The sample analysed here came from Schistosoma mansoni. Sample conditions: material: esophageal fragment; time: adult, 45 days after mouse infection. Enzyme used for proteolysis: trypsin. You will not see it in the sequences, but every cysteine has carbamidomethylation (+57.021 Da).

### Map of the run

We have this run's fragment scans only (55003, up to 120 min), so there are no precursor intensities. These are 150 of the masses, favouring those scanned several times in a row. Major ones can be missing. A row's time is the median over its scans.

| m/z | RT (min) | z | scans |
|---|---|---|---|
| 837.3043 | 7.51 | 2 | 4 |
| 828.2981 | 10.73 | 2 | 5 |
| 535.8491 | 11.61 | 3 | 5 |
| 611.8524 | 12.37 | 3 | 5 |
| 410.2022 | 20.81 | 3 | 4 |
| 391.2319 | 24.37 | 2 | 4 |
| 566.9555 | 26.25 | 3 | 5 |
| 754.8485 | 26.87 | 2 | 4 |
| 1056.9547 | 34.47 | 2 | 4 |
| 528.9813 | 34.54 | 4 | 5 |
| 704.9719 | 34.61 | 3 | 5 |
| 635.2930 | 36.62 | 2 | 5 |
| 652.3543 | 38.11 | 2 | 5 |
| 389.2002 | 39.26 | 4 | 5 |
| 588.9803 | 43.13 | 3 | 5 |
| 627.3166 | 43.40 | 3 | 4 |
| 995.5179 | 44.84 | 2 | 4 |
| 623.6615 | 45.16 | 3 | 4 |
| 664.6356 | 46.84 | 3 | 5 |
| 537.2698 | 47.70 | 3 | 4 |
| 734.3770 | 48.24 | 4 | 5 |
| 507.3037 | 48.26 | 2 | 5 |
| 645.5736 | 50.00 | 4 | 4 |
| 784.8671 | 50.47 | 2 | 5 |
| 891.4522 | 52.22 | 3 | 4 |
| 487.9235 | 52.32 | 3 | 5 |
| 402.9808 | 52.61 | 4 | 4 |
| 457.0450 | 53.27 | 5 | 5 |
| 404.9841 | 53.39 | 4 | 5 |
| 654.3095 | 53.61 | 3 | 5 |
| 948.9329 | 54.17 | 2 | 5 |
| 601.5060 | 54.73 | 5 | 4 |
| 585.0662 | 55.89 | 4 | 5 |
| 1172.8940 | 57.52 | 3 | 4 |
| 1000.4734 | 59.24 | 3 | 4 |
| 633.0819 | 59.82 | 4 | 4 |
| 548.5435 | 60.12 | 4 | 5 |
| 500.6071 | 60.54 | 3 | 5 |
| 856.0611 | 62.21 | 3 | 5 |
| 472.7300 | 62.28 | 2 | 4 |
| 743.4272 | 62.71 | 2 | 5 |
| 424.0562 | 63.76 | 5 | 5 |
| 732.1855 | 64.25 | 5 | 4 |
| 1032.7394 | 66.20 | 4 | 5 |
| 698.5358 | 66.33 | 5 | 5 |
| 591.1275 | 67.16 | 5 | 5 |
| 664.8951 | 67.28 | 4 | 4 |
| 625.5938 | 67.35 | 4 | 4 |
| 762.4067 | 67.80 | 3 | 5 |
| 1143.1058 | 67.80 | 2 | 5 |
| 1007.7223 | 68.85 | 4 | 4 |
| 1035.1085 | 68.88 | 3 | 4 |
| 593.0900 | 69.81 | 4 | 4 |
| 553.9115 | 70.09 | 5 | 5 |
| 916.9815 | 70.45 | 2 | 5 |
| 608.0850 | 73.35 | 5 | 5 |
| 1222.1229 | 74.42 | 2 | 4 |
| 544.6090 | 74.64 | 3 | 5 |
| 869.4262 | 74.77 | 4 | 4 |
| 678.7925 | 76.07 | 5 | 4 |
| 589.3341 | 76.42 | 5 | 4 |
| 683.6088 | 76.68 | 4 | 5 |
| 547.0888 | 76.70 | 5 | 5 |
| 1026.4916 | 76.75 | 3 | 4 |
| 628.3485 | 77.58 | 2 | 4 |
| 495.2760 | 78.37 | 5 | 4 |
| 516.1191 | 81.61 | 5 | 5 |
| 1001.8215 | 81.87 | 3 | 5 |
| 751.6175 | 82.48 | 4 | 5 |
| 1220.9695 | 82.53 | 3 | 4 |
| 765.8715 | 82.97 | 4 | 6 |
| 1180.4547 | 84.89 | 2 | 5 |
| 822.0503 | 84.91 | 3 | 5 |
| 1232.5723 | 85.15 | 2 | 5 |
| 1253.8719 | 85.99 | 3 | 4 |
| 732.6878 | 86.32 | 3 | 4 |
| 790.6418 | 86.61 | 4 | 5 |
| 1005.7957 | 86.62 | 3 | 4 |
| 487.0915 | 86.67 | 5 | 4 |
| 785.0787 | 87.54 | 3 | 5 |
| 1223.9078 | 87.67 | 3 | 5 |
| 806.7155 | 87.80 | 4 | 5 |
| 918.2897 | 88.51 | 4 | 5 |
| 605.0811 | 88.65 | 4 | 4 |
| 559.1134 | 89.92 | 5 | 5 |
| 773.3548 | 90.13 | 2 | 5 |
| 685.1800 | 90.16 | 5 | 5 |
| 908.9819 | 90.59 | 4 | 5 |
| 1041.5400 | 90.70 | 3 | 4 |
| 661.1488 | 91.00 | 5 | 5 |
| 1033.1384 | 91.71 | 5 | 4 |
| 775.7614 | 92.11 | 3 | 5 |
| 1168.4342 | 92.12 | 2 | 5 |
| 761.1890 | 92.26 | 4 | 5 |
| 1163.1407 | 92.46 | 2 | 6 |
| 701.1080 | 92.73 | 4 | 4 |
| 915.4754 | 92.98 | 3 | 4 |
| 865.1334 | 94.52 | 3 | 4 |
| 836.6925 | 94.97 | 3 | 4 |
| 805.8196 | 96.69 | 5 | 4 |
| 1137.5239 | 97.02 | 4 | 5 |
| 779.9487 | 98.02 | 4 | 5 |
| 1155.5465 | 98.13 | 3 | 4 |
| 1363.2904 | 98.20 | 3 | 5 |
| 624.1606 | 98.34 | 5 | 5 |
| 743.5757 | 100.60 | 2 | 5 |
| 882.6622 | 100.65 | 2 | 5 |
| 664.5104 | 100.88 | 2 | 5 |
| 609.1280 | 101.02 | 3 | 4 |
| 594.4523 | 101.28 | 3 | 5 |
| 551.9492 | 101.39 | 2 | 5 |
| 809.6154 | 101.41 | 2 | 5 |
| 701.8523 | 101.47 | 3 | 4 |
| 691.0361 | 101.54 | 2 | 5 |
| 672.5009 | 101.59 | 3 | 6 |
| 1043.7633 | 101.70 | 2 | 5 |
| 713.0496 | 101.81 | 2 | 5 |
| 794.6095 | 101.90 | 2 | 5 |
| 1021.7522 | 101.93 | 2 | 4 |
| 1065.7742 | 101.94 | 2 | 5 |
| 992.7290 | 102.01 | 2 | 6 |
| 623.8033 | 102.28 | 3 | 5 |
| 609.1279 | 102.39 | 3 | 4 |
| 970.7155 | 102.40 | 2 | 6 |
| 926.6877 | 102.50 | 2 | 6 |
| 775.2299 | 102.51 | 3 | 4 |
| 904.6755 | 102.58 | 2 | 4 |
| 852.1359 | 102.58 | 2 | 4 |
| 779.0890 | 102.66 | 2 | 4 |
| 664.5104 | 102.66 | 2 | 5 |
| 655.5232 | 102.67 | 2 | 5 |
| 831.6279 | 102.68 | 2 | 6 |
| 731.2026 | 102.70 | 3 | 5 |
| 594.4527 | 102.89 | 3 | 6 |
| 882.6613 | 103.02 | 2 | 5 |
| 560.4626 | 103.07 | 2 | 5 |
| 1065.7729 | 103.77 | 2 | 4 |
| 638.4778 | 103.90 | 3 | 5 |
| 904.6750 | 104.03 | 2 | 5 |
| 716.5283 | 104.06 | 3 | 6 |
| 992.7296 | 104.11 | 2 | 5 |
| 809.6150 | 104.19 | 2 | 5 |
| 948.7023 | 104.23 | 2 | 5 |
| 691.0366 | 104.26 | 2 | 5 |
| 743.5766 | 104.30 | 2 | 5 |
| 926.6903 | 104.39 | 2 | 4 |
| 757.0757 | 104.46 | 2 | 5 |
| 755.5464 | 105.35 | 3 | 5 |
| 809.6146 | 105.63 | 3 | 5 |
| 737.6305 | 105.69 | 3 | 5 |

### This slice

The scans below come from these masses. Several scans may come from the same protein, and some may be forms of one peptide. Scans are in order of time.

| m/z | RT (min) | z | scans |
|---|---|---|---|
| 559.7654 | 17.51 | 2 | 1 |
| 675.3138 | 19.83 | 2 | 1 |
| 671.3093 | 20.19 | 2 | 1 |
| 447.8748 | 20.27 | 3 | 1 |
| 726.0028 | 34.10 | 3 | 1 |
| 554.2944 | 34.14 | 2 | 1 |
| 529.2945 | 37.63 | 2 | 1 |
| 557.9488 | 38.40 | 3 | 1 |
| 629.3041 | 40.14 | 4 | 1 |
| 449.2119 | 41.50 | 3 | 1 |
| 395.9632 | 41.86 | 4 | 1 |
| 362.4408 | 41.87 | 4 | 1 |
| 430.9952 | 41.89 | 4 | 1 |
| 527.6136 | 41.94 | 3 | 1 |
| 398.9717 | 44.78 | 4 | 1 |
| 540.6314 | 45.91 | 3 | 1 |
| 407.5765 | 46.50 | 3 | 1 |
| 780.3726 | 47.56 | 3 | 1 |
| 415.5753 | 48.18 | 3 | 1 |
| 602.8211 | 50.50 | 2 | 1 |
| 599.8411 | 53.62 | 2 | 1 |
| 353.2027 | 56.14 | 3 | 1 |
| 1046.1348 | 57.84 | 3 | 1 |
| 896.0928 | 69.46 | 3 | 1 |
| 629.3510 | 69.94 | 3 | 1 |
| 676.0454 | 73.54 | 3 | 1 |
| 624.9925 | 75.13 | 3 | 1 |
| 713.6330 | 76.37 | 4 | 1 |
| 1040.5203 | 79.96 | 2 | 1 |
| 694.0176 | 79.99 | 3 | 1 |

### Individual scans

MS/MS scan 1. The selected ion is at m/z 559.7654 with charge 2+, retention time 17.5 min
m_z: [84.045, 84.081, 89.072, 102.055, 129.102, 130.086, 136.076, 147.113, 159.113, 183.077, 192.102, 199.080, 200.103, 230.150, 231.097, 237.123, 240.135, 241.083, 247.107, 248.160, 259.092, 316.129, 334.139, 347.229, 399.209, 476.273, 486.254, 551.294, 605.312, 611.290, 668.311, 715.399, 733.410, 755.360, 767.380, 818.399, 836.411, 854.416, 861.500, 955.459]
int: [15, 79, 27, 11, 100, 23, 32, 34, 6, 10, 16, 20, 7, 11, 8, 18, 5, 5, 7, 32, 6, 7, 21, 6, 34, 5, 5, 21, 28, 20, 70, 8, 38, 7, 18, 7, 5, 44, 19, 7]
Ions assigned: 399.209 [y3], 611.290 [y5], 668.311 [y6], 767.380 [y7], 854.416 [y8], 955.459 [y9], 247.107 [b2-18], 334.139 [b3-18], 237.123 [a2], 136.076 [imm Y]
Rank 1: YTSVGPDHSR, 99%

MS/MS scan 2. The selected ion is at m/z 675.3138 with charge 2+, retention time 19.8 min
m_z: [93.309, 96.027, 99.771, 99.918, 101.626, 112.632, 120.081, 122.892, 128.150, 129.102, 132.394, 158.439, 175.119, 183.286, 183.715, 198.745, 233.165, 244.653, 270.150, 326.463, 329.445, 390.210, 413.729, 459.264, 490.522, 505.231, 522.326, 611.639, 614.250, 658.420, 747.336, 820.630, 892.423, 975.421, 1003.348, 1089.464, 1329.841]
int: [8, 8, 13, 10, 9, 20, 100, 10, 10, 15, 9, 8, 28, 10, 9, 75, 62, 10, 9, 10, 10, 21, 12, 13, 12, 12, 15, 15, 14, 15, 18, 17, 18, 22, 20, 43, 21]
Ions assigned: 175.119 [y1], 390.210 [y3], 505.231 [y4], 747.336 [y6], 975.421 [y8], 1089.464 [y9], 233.165 [a2], 120.081 [imm F]
Rank 1: FINNNNQDQSR, 99%

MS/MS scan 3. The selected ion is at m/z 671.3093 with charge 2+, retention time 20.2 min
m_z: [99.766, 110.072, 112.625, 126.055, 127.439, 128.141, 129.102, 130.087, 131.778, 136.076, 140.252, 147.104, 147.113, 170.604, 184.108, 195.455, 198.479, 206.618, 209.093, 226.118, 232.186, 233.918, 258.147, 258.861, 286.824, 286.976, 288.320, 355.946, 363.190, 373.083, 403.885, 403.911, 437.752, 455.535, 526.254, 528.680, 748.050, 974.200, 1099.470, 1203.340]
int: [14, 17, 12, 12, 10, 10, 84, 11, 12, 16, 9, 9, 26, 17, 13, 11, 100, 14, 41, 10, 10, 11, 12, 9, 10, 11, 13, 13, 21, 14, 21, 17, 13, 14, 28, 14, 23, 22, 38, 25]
Ions assigned: 147.113 [y1], 363.190 [y3], 526.254 [y4], 1099.470 [y9], 129.102 [y1-18], 130.087 [y1-17], 258.147 [y2-18], 226.118 [b2-17], 136.076 [imm Y]
Rank 1: NKGCENLYSEK, 90%

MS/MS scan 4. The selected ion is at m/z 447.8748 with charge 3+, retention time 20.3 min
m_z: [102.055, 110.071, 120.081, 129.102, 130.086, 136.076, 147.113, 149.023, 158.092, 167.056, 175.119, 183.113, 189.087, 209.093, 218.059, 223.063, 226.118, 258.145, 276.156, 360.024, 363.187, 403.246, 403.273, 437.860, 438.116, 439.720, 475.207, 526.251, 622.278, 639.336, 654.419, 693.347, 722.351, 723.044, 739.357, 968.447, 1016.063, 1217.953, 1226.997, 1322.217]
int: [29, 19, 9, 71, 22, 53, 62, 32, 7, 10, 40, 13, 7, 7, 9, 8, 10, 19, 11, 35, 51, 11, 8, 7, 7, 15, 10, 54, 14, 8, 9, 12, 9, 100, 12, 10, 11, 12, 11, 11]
The same neutral mass as scan 3, at another charge and at about the same time. The peaks in common include scan 3's y1, y3 and y4.
Ions assigned: 147.113 [y1], 276.156 [y2], 363.187 [y3], 526.251 [y4], 639.336 [y5], 129.102 [y1-18], 130.086 [y1-17], 258.145 [y2-18], 226.118 [b2-17], 102.055 [imm E], 136.076 [imm Y]
Rank 1: NKGCENLYSEK, 99%

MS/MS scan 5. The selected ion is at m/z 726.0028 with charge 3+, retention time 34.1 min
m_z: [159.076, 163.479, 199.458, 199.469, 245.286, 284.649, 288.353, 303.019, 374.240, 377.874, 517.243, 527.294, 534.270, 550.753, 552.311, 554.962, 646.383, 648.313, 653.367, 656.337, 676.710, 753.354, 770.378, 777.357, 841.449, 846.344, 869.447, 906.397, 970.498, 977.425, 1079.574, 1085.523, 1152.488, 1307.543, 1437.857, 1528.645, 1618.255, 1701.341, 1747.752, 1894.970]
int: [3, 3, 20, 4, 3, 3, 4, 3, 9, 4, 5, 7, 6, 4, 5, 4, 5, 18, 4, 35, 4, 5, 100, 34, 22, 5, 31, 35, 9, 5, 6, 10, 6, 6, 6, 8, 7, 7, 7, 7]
Ions assigned: 374.240 [y3], 534.270 [y4], 648.313 [y5], 777.357 [y6], 906.397 [y7], 1307.543 [y11], 527.294 [b4], 656.337 [b5], 770.378 [b6], 869.447 [b7], 970.498 [b8], 1085.523 [b9], 517.243 [y4-17], 753.354 [b6-17], 841.449 [a7]
Rank 1: RQELENVTDNAEENCNLK, 99%

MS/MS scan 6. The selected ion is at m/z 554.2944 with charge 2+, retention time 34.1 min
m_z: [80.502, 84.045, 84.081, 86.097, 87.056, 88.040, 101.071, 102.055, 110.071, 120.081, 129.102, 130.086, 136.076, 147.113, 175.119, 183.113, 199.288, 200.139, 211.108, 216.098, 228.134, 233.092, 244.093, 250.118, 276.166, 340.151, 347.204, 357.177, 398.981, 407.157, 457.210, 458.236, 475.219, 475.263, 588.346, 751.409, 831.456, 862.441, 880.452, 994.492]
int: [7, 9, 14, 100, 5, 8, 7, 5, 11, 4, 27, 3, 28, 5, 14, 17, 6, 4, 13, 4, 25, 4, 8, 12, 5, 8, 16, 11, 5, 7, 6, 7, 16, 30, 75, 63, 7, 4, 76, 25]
Ions assigned: 175.119 [y1], 276.166 [y2], 347.204 [y3], 475.263 [y4], 588.346 [y5], 751.409 [y6], 880.452 [y7], 994.492 [y8], 228.134 [b2], 357.177 [b3], 458.236 [y4-17], 862.441 [y7-18], 211.108 [b2-17], 340.151 [b3-17], 200.139 [a2], 216.098 [NE-28 internal], 244.093 [NE internal], 407.157 [NEY internal], 84.045 [imm E-18], 86.097 [imm L/I], 87.056 [imm N], 101.071 [imm Q], 102.055 [imm E], 136.076 [imm Y]
Rank 1: LNEYLQATR, 99%

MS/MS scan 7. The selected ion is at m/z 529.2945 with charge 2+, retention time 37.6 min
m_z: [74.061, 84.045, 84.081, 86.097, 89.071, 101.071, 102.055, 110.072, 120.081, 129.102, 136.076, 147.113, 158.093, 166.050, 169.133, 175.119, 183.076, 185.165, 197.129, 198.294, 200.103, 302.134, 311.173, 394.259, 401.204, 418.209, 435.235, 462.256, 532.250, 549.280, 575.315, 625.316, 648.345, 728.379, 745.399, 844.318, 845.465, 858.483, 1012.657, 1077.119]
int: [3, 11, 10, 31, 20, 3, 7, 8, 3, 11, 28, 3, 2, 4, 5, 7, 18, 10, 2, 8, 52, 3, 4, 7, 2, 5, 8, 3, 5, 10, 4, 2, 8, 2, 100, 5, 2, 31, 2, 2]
Ions assigned: 175.119 [y1], 435.235 [y3], 549.280 [y4], 648.345 [y5], 745.399 [y6], 858.483 [y7], 200.103 [b2], 158.093 [y1-17], 418.209 [y3-17], 532.250 [y4-17], 728.379 [y6-17], 183.076 [b2-17], 169.133 [PV-28 internal], 197.129 [PV internal], 311.173 [PVN internal], 84.045 [imm Q-17], 86.097 [imm L/I], 101.071 [imm Q], 136.076 [imm Y]
Rank 1: AQLPVNPYR, 99%

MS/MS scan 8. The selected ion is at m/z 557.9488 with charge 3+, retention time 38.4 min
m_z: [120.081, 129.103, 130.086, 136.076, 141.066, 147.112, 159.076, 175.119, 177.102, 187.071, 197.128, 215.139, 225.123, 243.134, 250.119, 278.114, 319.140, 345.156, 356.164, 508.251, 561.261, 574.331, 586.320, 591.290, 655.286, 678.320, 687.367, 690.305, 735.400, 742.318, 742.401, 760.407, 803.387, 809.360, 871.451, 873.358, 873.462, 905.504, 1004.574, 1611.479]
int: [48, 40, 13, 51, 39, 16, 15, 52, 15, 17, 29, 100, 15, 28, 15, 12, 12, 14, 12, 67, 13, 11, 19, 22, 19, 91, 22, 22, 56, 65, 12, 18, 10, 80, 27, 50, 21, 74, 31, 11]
Ions assigned: 147.112 [y1], 735.400 [y7], 905.504 [y9], 1004.574 [y10], 187.071 [b2], 129.103 [y1-18], 130.086 [y1-17], 159.076 [a2], 319.140 [GFN internal], 120.081 [imm F], 136.076 [imm Y]
Rank 1: ADGFNYVGIGNSTTKK, 90%
Apparently also in the isolation window: IRELETELEEEQR [z=3] - 175.119 [y1], 561.261 [y4], 690.305 [y5], 803.387 [y6], 871.451 [b7]

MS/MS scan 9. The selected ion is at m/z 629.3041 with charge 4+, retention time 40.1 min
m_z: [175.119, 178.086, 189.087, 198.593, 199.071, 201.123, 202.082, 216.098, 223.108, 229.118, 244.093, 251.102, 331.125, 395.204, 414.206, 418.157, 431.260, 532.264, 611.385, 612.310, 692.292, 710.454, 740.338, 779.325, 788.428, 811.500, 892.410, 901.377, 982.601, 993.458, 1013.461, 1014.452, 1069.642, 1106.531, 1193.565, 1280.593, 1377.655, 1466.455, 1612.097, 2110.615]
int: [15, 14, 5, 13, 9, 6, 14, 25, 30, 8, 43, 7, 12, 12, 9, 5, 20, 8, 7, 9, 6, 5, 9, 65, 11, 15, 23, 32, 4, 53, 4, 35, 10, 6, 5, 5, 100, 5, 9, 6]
Ions assigned: 175.119 [y1], 395.204 [y3], 532.264 [y4], 692.292 [y5], 779.325 [y6], 892.410 [y7], 993.458 [y8], 1106.531 [y9], 1193.565 [y10], 1280.593 [y11], 1377.655 [y12], 612.310 [y16^3], 251.102 [b2], 223.108 [a2], 201.123 [LS internal], 202.082 [SN internal], 216.098 [NE-28 internal], 229.118 [EV internal], 244.093 [NE internal], 331.125 [SNE internal], 418.157 [SSNE internal]
Rank 1: YSSNEVELSKPSSITISCHGYR, 99%

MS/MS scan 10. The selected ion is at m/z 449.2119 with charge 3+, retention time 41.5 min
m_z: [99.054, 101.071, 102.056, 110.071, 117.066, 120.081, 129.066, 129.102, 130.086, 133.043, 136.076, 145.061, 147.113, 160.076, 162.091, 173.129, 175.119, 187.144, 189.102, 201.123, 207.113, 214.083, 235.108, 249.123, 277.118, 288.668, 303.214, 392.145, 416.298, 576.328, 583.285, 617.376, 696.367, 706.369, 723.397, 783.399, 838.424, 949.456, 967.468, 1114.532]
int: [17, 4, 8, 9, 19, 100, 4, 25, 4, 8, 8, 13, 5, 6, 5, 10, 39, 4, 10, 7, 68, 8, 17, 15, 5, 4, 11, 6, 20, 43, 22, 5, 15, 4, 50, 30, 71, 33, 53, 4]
Ions assigned: 175.119 [y1], 303.214 [y2], 416.298 [y3], 576.328 [y4], 288.668 [y4^2], 723.397 [y5], 838.424 [y6], 967.468 [y7], 1114.532 [y8], 145.061 [b2], 706.369 [y5-17], 949.456 [y7-18], 214.083 [b3-18], 117.066 [a2], 207.113 [SF-28 internal], 235.108 [SF internal], 249.123 [FE-28 internal], 277.118 [FE internal], 392.145 [FED internal], 102.056 [imm E], 120.081 [imm F], 133.043 [imm C(cam)]
Rank 1: GSSFEDFCLKR, 99%

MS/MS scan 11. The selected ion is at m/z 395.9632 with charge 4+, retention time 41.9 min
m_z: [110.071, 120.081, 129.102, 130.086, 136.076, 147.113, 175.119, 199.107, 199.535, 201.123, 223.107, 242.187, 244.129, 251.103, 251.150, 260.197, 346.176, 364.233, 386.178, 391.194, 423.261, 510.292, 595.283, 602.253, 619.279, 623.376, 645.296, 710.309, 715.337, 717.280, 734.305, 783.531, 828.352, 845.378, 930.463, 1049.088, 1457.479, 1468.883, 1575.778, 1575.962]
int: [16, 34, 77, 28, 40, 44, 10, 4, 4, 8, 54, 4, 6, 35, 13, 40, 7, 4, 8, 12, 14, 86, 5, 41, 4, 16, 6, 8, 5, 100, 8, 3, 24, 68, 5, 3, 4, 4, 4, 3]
Ions assigned: 147.113 [y1], 260.197 [y2], 423.261 [y3], 510.292 [y4], 623.376 [y5], 244.129 [b2], 845.378 [b7], 129.102 [y1-18], 130.086 [y1-17], 242.187 [y2-18], 828.352 [b7-17], 201.123 [IS internal], 223.107 [SY-28 internal], 251.103 [SY internal], 386.178 [DRN internal], 136.076 [imm Y]
Rank 1: KDTDRNDIISYLK, 99%

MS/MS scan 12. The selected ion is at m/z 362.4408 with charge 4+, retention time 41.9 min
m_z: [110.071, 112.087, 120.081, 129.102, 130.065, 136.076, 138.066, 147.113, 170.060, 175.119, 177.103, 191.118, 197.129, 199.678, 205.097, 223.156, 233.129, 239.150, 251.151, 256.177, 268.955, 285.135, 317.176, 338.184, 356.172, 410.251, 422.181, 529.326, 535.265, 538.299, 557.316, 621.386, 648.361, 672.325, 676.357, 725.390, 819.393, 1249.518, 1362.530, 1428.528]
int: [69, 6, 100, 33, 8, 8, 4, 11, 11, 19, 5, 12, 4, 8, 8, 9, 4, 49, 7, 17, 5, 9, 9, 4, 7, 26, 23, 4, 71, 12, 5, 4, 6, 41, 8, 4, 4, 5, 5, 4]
Ions assigned: 175.119 [y1], 422.181 [y3], 535.265 [y4], 672.325 [y5], 819.393 [y6], 256.177 [b2], 410.251 [b4], 557.316 [b5], 239.150 [b2-17], 120.081 [b2-17^2], 529.326 [a5], 177.103 [GF-28 internal], 205.097 [GF internal], 223.156 [HL-28 internal], 251.151 [HL internal], 285.135 [FH internal], 356.172 [AFH internal], 110.071 [imm H], 112.087 [imm R-17]
Rank 1: VRPGFAFHLCSR, 99%

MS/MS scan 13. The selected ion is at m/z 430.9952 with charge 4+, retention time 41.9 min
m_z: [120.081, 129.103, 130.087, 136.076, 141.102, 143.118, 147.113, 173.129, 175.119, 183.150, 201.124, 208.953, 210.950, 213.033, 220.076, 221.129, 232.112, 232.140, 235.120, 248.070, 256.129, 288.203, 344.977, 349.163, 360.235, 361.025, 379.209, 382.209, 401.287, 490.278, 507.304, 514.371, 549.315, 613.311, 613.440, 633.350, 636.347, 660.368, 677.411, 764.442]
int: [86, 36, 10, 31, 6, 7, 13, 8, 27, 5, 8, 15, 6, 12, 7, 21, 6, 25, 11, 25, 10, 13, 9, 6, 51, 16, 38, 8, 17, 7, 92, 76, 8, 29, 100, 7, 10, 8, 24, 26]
Ions assigned: 147.113 [y1], 360.235 [y3], 507.304 [y4], 677.411 [y6], 764.442 [y7], 349.163 [b4], 633.350 [b7], 129.103 [y1-18], 130.087 [y1-17], 490.278 [y4-17], 382.209 [GPNL internal], 120.081 [imm F]
Rank 1: GGPHKVGPNLSGLFGRK, 90%

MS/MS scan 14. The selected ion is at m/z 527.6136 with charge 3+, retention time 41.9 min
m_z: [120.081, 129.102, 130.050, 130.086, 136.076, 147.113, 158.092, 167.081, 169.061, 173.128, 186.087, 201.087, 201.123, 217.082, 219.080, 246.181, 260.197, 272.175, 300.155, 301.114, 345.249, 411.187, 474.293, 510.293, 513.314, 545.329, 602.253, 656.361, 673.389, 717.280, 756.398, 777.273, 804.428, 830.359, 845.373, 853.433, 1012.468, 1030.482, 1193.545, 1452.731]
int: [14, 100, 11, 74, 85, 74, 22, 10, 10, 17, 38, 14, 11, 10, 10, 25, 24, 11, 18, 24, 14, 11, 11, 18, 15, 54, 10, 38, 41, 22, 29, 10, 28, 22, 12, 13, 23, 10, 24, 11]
The same neutral mass as scan 11, at another charge and at about the same time. Shared peaks include that scan's b7, y1, y2 and y4.
Ions assigned: 147.113 [y1], 260.197 [y2], 510.293 [y4], 1452.731 [y12], 845.373 [b7], 129.102 [y1-18], 130.086 [y1-17], 136.076 [imm Y]
Rank 1: KDTDRNDIISYLK, 90%
Apparently also in the isolation window: NADMSEEMQAEVVK [z=3] - 186.087 [b2], 246.181 [y2], 301.114 [b3], 345.249 [y3], 474.293 [y4], 545.329 [y5], 673.389 [y6], 777.273 [b7], 804.428 [y7]

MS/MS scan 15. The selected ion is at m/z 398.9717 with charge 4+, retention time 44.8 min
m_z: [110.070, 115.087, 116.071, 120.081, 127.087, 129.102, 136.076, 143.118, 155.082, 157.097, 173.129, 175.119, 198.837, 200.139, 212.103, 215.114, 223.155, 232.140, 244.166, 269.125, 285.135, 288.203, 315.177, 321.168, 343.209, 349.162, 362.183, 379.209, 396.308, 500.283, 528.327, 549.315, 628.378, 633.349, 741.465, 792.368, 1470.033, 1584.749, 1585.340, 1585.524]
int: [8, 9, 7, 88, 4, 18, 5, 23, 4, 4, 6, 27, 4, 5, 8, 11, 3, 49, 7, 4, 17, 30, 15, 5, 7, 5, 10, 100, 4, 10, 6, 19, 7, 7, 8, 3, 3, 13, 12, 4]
Relative to scan 13, the neutral mass is about 128.09 Da lighter. Recurring here: scan 13's b4 and b7. Moved by the same mass: that scan's y3 to 232.140 (y2 here), y4 to 379.209 (y3 here), y6 to 549.315 (y5 here).
Ions assigned: 175.119 [y1], 232.140 [y2], 379.209 [y3], 549.315 [y5], 212.103 [b3], 349.162 [b4], 633.349 [b7], 215.114 [y2-17], 362.183 [y3-17], 321.168 [a4], 127.087 [GP-28 internal], 129.102 [VG-28 internal], 155.082 [GP internal], 157.097 [VG internal], 269.125 [GPN internal], 110.070 [imm H], 120.081 [imm F]
Rank 1: GGPHKVGPNLSGLFGR, 90%

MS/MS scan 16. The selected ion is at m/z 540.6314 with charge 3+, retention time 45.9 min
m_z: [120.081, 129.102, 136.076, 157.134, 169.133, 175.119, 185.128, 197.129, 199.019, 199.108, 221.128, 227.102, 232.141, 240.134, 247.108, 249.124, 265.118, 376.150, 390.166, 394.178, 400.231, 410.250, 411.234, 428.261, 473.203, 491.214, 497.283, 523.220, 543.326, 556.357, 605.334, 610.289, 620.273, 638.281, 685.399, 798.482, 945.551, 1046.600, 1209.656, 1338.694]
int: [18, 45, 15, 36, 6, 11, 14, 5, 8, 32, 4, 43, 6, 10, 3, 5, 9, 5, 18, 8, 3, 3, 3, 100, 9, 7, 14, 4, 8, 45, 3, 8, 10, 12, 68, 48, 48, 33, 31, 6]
Ions assigned: 175.119 [y1], 232.141 [y2], 428.261 [y4], 556.357 [y5], 685.399 [y6], 798.482 [y7], 945.551 [y8], 1046.600 [y9], 1209.656 [y10], 605.334 [y10^2], 1338.694 [y11], 185.128 [b2], 410.250 [y4-18], 411.234 [y4-17], 157.134 [a2], 169.133 [PV-28 internal], 197.129 [PV internal], 199.108 [PE-28 internal], 221.128 [TF-28 internal], 227.102 [PE internal], 247.108 [YT-18 internal], 249.124 [TF internal], 265.118 [YT internal], 390.166 [PEY internal], 491.214 [PEYT internal], 638.281 [PEYTF internal], 120.081 [imm F], 136.076 [imm Y]
Rank 1: IAPEYTFIEKPVGR, 99%

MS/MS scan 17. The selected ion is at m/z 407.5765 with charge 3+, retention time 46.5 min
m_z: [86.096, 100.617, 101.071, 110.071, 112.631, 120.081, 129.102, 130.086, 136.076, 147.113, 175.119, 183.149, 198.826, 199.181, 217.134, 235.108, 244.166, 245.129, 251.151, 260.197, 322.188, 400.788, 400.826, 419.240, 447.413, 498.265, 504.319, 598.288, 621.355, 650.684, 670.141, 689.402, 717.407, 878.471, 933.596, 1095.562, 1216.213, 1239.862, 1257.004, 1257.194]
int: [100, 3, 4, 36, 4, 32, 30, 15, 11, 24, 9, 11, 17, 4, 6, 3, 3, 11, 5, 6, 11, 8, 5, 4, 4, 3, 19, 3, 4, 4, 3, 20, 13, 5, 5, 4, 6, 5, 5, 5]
Ions assigned: 147.113 [y1], 260.197 [y2], 504.319 [y4], 689.402 [y6], 419.240 [b4], 717.407 [b7], 129.102 [y1-18], 130.086 [y1-17], 183.149 [a2], 217.134 [PF-28 internal], 245.129 [PF internal], 251.151 [HL internal], 322.188 [LAH internal], 86.096 [imm L/I], 101.071 [imm Q], 110.071 [imm H], 120.081 [imm F]
Rank 1: PLAHLGQPFLK, 99%

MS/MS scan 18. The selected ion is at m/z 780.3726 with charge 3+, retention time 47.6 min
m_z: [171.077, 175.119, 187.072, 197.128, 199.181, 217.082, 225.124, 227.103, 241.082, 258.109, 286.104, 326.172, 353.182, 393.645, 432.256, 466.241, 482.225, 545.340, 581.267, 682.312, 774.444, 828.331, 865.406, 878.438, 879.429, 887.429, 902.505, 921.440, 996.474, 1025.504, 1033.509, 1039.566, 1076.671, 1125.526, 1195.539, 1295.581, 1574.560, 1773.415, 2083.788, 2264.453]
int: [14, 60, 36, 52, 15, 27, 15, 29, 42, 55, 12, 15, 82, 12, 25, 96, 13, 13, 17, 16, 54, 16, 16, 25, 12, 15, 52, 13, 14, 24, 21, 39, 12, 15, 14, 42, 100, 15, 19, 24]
Ions assigned: 175.119 [y1], 432.256 [y4], 545.340 [y5], 774.444 [y7], 902.505 [y8], 1039.566 [y9], 225.124 [b2], 353.182 [b3], 482.225 [b4], 197.128 [a2]
Rank 1: [Gln->pyro-Glu]-QIQEQFGQNDEHQTQLSAVR, 99%

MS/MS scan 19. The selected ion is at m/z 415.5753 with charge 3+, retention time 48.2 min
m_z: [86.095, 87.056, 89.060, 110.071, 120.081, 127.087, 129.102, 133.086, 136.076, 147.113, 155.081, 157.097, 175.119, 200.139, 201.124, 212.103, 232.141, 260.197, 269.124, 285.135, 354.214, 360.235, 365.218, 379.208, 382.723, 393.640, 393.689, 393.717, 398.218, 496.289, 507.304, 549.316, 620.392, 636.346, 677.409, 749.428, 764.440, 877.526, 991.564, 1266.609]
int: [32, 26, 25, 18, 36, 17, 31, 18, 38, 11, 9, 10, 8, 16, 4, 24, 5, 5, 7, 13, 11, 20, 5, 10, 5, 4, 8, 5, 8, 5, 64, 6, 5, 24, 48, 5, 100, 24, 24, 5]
Relative to scan 13, the neutral mass is about 476.25 Da lighter. Shared peaks include scan 13's y1, y3, y4, y6 and y7. Moved by the same mass: scan 13's b7 to 157.097 (b2 here).
Ions assigned: 147.113 [y1], 360.235 [y3], 507.304 [y4], 620.392 [y5], 677.409 [y6], 764.440 [y7], 382.723 [y7^2], 877.526 [y8], 991.564 [y9], 496.289 [y9^2], 157.097 [b2], 129.102 [a2], 127.087 [GP-28 internal], 155.081 [GP internal], 201.124 [LS internal], 212.103 [PN internal], 269.124 [GPN internal], 86.095 [imm L/I], 87.056 [imm N], 120.081 [imm F]
Rank 1: VGPNLSGLFGRK, 99%

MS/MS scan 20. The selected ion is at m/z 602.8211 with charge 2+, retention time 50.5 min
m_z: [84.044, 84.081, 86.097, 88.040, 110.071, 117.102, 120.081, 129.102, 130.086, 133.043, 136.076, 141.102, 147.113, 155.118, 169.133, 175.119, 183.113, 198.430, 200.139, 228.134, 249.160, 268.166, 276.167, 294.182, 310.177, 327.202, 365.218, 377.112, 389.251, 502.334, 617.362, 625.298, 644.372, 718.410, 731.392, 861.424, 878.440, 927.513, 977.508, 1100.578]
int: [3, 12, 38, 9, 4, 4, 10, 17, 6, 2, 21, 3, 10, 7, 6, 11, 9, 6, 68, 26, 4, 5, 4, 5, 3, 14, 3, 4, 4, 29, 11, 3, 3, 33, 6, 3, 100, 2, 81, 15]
Ions assigned: 175.119 [y1], 276.167 [y2], 389.251 [y3], 502.334 [y4], 617.362 [y5], 718.410 [y6], 878.440 [y7], 977.508 [y8], 228.134 [b2], 327.202 [b3], 310.177 [b3-17], 200.139 [a2], 377.112 [CTD internal], 86.097 [imm L/I], 88.040 [imm D], 133.043 [imm C(cam)]
Rank 1: NLVCTDLLTR, 99%

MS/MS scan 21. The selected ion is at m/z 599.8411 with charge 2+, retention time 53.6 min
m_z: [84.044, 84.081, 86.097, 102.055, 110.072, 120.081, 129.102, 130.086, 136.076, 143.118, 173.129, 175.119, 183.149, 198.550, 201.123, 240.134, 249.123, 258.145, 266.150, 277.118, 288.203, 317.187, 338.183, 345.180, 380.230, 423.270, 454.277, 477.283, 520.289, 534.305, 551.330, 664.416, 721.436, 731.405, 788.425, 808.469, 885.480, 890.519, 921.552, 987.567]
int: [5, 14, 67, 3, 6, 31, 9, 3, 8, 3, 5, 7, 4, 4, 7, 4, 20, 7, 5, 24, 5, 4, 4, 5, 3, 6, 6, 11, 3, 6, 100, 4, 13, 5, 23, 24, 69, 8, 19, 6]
Ions assigned: 175.119 [y1], 288.203 [y2], 731.405 [y6], 788.425 [y7], 885.480 [y8], 201.123 [b2], 173.129 [a2], 84.044 [imm E-18], 86.097 [imm L/I], 102.055 [imm E]
Rank 1: LSLPGSNLEIR, 99%

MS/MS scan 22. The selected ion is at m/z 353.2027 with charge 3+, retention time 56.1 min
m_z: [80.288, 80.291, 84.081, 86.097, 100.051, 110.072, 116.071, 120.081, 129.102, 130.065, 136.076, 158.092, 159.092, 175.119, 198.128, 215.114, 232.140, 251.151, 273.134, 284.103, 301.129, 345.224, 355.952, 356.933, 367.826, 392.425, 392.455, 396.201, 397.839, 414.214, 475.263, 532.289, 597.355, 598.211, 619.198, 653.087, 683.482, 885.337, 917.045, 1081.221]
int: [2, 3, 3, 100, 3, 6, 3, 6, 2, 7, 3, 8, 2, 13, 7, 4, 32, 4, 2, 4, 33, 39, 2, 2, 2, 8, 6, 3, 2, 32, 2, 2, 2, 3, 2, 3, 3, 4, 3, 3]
Ions assigned: 175.119 [y1], 232.140 [y2], 345.224 [y3], 301.129 [b2], 414.214 [b3], 158.092 [y1-17], 215.114 [y2-17], 396.201 [b3-18], 273.134 [a2], 251.151 [HL internal], 86.097 [imm L/I], 110.072 [imm H], 136.076 [imm Y], 159.092 [imm W]
Rank 1: YHLWLIGR, 99%

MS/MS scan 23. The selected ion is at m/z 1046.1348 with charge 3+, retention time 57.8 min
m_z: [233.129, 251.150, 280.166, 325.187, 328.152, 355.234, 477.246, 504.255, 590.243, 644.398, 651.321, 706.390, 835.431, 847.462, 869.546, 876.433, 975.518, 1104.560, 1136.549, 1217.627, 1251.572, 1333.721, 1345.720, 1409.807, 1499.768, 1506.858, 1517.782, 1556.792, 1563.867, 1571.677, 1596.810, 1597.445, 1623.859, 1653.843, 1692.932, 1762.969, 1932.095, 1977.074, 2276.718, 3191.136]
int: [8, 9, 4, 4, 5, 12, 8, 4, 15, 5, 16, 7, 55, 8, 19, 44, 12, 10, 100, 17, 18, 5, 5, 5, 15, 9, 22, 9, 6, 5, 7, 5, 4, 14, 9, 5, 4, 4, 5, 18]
Ions assigned: 504.255 [y4], 651.321 [y5], 876.433 [y7], 1136.549 [y9], 1251.572 [y10]
Rank 1: STDSEQVHDIQCGLWQDPYPQFSNQR selected as M+1, 50%

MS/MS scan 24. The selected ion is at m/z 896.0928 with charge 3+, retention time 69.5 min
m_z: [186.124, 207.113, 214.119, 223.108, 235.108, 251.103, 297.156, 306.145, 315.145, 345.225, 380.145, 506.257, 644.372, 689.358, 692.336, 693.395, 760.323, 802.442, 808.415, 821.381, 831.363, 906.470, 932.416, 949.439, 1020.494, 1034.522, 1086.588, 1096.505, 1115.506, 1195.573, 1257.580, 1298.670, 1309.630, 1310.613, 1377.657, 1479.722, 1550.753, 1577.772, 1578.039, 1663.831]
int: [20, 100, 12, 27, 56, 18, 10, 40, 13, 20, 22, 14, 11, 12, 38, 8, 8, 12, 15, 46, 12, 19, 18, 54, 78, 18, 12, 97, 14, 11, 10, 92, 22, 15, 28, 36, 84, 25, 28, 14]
Ions assigned: 506.257 [y4], 692.336 [y5], 821.381 [y6], 949.439 [y7], 1096.505 [y8], 1195.573 [y9], 1479.722 [y12], 1550.753 [y13], 1663.831 [y14], 235.108 [b2], 306.145 [b3], 932.416 [y7-17], 207.113 [a2], 223.108 [YS-28 internal], 251.103 [YS internal]
Rank 1: SFAAGYSSDHLAGLNVFQEWTTER, 99%
Apparently also in the isolation window: NVTVDDLQFDLADGLR [z=2] - 214.119 [b2], 345.225 [y3], 644.372 [y6], 906.470 [y8], 1034.522 [y9], 1377.657 [y12], 1577.772 [y14]

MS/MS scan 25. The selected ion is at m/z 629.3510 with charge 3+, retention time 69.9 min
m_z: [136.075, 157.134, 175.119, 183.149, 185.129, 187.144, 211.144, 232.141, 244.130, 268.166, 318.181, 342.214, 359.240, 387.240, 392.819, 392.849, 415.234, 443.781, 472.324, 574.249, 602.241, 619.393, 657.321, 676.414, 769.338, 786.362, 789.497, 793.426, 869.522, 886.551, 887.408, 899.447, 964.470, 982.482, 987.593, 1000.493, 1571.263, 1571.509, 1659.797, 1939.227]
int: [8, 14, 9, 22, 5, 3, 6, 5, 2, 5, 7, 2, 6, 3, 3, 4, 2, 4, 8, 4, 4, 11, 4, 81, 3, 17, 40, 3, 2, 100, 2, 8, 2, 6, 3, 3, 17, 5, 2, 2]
Ions assigned: 175.119 [y1], 359.240 [y3], 472.324 [y4], 619.393 [y5], 676.414 [y6], 789.497 [y7], 886.551 [y8], 443.781 [y8^2], 987.593 [y9], 185.129 [b2], 657.321 [b6], 786.362 [b7], 899.447 [b8], 1000.493 [b9], 342.214 [y3-17], 869.522 [y8-17], 769.338 [b7-17], 982.482 [b9-18], 157.134 [a2], 183.149 [PL-28 internal], 211.144 [PL internal], 244.130 [DK internal], 268.166 [PLG internal], 318.181 [LGF internal], 415.234 [PLGF internal]
Rank 1: ALDKNDELTPLGFILAR, 99%

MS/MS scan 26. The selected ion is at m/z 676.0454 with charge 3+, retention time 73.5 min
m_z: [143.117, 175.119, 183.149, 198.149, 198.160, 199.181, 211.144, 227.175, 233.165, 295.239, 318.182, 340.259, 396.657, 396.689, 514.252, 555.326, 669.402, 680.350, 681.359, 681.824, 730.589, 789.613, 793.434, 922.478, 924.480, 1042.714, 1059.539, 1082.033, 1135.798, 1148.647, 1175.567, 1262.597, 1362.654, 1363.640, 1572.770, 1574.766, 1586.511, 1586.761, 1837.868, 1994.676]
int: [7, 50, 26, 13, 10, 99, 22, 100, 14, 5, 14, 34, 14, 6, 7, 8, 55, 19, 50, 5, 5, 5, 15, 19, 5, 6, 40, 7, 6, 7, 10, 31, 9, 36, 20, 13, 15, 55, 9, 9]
Ions assigned: 175.119 [y1], 680.350 [y5], 793.434 [y6], 922.478 [y7], 1059.539 [y8], 681.824 [y11^2], 1572.770 [y13], 227.175 [b2], 340.259 [b3], 199.181 [a2], 183.149 [IP-28 internal], 211.144 [IP internal], 514.252 [PLTSD internal], 681.359 [y5 M+1]
Rank 1: LLIIPLTSDHEIWFATR selected as M+1, 99%

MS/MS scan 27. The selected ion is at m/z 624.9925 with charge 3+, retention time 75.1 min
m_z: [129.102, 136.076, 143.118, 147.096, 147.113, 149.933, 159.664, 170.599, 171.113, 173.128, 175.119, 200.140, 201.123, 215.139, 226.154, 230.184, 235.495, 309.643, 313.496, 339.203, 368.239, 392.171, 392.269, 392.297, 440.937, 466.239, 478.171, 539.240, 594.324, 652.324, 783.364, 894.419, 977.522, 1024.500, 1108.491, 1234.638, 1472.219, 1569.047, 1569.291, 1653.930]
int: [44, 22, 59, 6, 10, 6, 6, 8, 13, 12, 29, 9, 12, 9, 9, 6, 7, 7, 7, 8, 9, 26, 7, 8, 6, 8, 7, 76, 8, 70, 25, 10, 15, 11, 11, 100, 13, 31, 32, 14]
Ions assigned: 175.119 [y1], 392.171 [y3], 539.240 [y4], 652.324 [y5], 783.364 [y6], 1024.500 [y8], 1234.638 [y10], 171.113 [b2], 977.522 [b9], 143.118 [a2], 215.139 [LT internal], 339.203 [PIQ internal]
Rank 1: GLTMVHPIQLMLFGCR, 99%

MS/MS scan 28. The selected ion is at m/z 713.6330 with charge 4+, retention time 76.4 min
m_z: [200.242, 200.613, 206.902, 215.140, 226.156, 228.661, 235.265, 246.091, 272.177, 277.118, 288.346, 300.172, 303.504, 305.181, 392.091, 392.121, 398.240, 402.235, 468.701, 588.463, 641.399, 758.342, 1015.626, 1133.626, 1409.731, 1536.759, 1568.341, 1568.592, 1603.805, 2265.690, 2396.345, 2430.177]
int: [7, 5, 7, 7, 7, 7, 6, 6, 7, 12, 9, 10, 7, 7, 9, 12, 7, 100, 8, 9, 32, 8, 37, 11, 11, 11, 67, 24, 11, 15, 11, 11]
Ions assigned: 305.181 [y3], 402.235 [y4], 1015.626 [y9]
Rank 1: GIIWNEQSLFEYLENPKKFIPGTK, 60%

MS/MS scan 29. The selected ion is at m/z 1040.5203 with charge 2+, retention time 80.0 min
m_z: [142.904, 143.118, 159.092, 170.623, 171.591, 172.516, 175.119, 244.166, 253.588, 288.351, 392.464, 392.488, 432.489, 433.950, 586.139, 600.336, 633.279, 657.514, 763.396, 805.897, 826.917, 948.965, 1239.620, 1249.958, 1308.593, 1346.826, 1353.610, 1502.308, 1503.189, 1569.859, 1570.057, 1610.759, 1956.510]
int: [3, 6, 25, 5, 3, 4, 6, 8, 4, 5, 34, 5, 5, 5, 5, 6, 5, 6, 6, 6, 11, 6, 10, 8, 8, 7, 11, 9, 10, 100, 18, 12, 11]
Ions assigned: 244.166 [y2], 600.336 [y5], 763.396 [y6], 1239.620 [y10], 1610.759 [y13], 805.897 [y13^2], 143.118 [a2], 159.092 [imm W]
Rank 1: GIIWNEQSLFEYLENPK, 90%

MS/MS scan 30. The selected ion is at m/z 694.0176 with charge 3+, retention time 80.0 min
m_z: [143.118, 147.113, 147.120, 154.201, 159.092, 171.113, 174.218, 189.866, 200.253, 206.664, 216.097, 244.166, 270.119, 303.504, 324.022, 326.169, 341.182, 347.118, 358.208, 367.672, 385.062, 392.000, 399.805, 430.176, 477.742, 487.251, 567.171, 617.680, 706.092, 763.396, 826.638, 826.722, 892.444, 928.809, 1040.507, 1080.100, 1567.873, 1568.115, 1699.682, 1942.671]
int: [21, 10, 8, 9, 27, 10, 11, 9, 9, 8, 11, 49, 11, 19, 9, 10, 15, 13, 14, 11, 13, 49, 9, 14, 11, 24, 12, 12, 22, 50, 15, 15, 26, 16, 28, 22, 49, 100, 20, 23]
Ions assigned: 147.113 [y1], 244.166 [y2], 358.208 [y3], 487.251 [y4], 763.396 [y6], 892.444 [y7], 171.113 [b2], 341.182 [y3-17], 143.118 [a2], 159.092 [imm W]
Rank 1: GIIWNEQSLFEYLENPK, 90%

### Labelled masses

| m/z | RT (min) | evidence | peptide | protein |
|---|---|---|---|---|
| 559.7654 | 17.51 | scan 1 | YTSVGPDHSR | RNA helicase (G4V825) |
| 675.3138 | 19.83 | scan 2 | FINNNNQDQSR | Homeobox protein six-related (A0A3Q0KVJ6) |
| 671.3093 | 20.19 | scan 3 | NKGCENLYSEK | RNA helicase (G4V825) |
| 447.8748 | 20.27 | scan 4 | NKGCENLYSEK | RNA helicase (G4V825) |
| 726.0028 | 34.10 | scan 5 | RQELENVTDNAEENCNLK | RNA helicase (G4V825) |
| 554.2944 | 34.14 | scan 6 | LNEYLQATR | RNA helicase (G4V825) |
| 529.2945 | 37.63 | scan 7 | AQLPVNPYR | RNA helicase (G4V825) |
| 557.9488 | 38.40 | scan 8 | ADGFNYVGIGNSTTKK | RNA helicase (G4V825) |
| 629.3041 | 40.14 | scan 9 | YSSNEVELSKPSSITISCHGYR | Homeobox protein six-related (A0A3Q0KVJ6) |
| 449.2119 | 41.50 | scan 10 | GSSFEDFCLKR | RNA helicase (A0A3Q0KVF3) |
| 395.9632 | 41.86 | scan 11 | KDTDRNDIISYLK | Cytochrome c-like protein (Q15EU2) |
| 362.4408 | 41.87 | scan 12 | VRPGFAFHLCSR | RNA helicase (G4V825) |
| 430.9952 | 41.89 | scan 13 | GGPHKVGPNLSGLFGRK | Cytochrome c-like protein (Q15EU2) |
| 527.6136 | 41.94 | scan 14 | KDTDRNDIISYLK | Cytochrome c-like protein (Q15EU2) |
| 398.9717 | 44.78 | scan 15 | GGPHKVGPNLSGLFGR | Cytochrome c-like protein (Q15EU2) |
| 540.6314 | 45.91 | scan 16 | IAPEYTFIEKPVGR | RNA helicase (G4V825) |
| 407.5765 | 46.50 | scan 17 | PLAHLGQPFLK | Ribosomal protein S6 kinase (A0A5K4FBQ1) |
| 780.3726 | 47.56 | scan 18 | [Gln->pyro-Glu]-QIQEQFGQNDEHQTQLSAVR | Homeobox protein six-related (A0A3Q0KVJ6) |
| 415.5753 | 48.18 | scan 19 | VGPNLSGLFGRK | Cytochrome c-like protein (Q15EU2) |
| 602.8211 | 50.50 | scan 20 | NLVCTDLLTR | RNA helicase (A0A3Q0KVF3) |
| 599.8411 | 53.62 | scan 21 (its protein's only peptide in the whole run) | LSLPGSNLEIR | BRO1 domain-containing protein (A0A5K4F9T2) (rests on one peptide) |
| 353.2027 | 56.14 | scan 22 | YHLWLIGR | Homeobox protein six-related (A0A3Q0KVJ6) |
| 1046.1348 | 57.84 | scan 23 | STDSEQVHDIQCGLWQDPYPQFSNQR selected as M+1 (uncertain) | RNA helicase (G4V825), if the peptide is right |
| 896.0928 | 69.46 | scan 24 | SFAAGYSSDHLAGLNVFQEWTTER | RNA helicase (G4V825) |
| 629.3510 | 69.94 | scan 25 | ALDKNDELTPLGFILAR | RNA helicase (G4V825) |
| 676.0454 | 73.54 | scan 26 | LLIIPLTSDHEIWFATR selected as M+1 | Homeobox protein six-related (A0A3Q0KVJ6) |
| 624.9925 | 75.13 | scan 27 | GLTMVHPIQLMLFGCR | RNA helicase (G4V825) |
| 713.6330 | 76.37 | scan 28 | GIIWNEQSLFEYLENPKKFIPGTK (uncertain) | Cytochrome c-like protein (Q15EU2), if the peptide is right |
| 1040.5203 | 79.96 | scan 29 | GIIWNEQSLFEYLENPK | Cytochrome c-like protein (Q15EU2) |
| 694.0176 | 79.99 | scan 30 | GIIWNEQSLFEYLENPK | Cytochrome c-like protein (Q15EU2) |

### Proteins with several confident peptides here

- Scans 1, 3, 4, 5, 6, 7, 8, 12, 16, 24, 25 and 27: 11 peptides of RNA helicase (G4V825). These scans cover residues 21-34, 45-60, 159-167, 175-184, 363-371, 574-591, 748-759, 821-837, 889-912, 1040-1055 and 1168-1178 of its 1289 residues. Scan 23 may belong here too.
- Scans 2, 9, 18, 22 and 26: 5 peptides of Homeobox protein six-related (A0A3Q0KVJ6). These scans cover residues 216-226, 621-628, 1053-1069, 1085-1106 and 1144-1163 of its 1193 residues.
- Scans 10 and 20: 2 peptides of RNA helicase (A0A3Q0KVF3). These scans cover residues 40-50 and 331-340 of its 449 residues.
- Scans 11, 13, 14, 15, 19, 29 and 30: 5 peptides of Cytochrome c-like protein (Q15EU2). These scans cover residues 28-44, 61-77 and 92-104 of its 108 residues. Scan 28 may belong here too.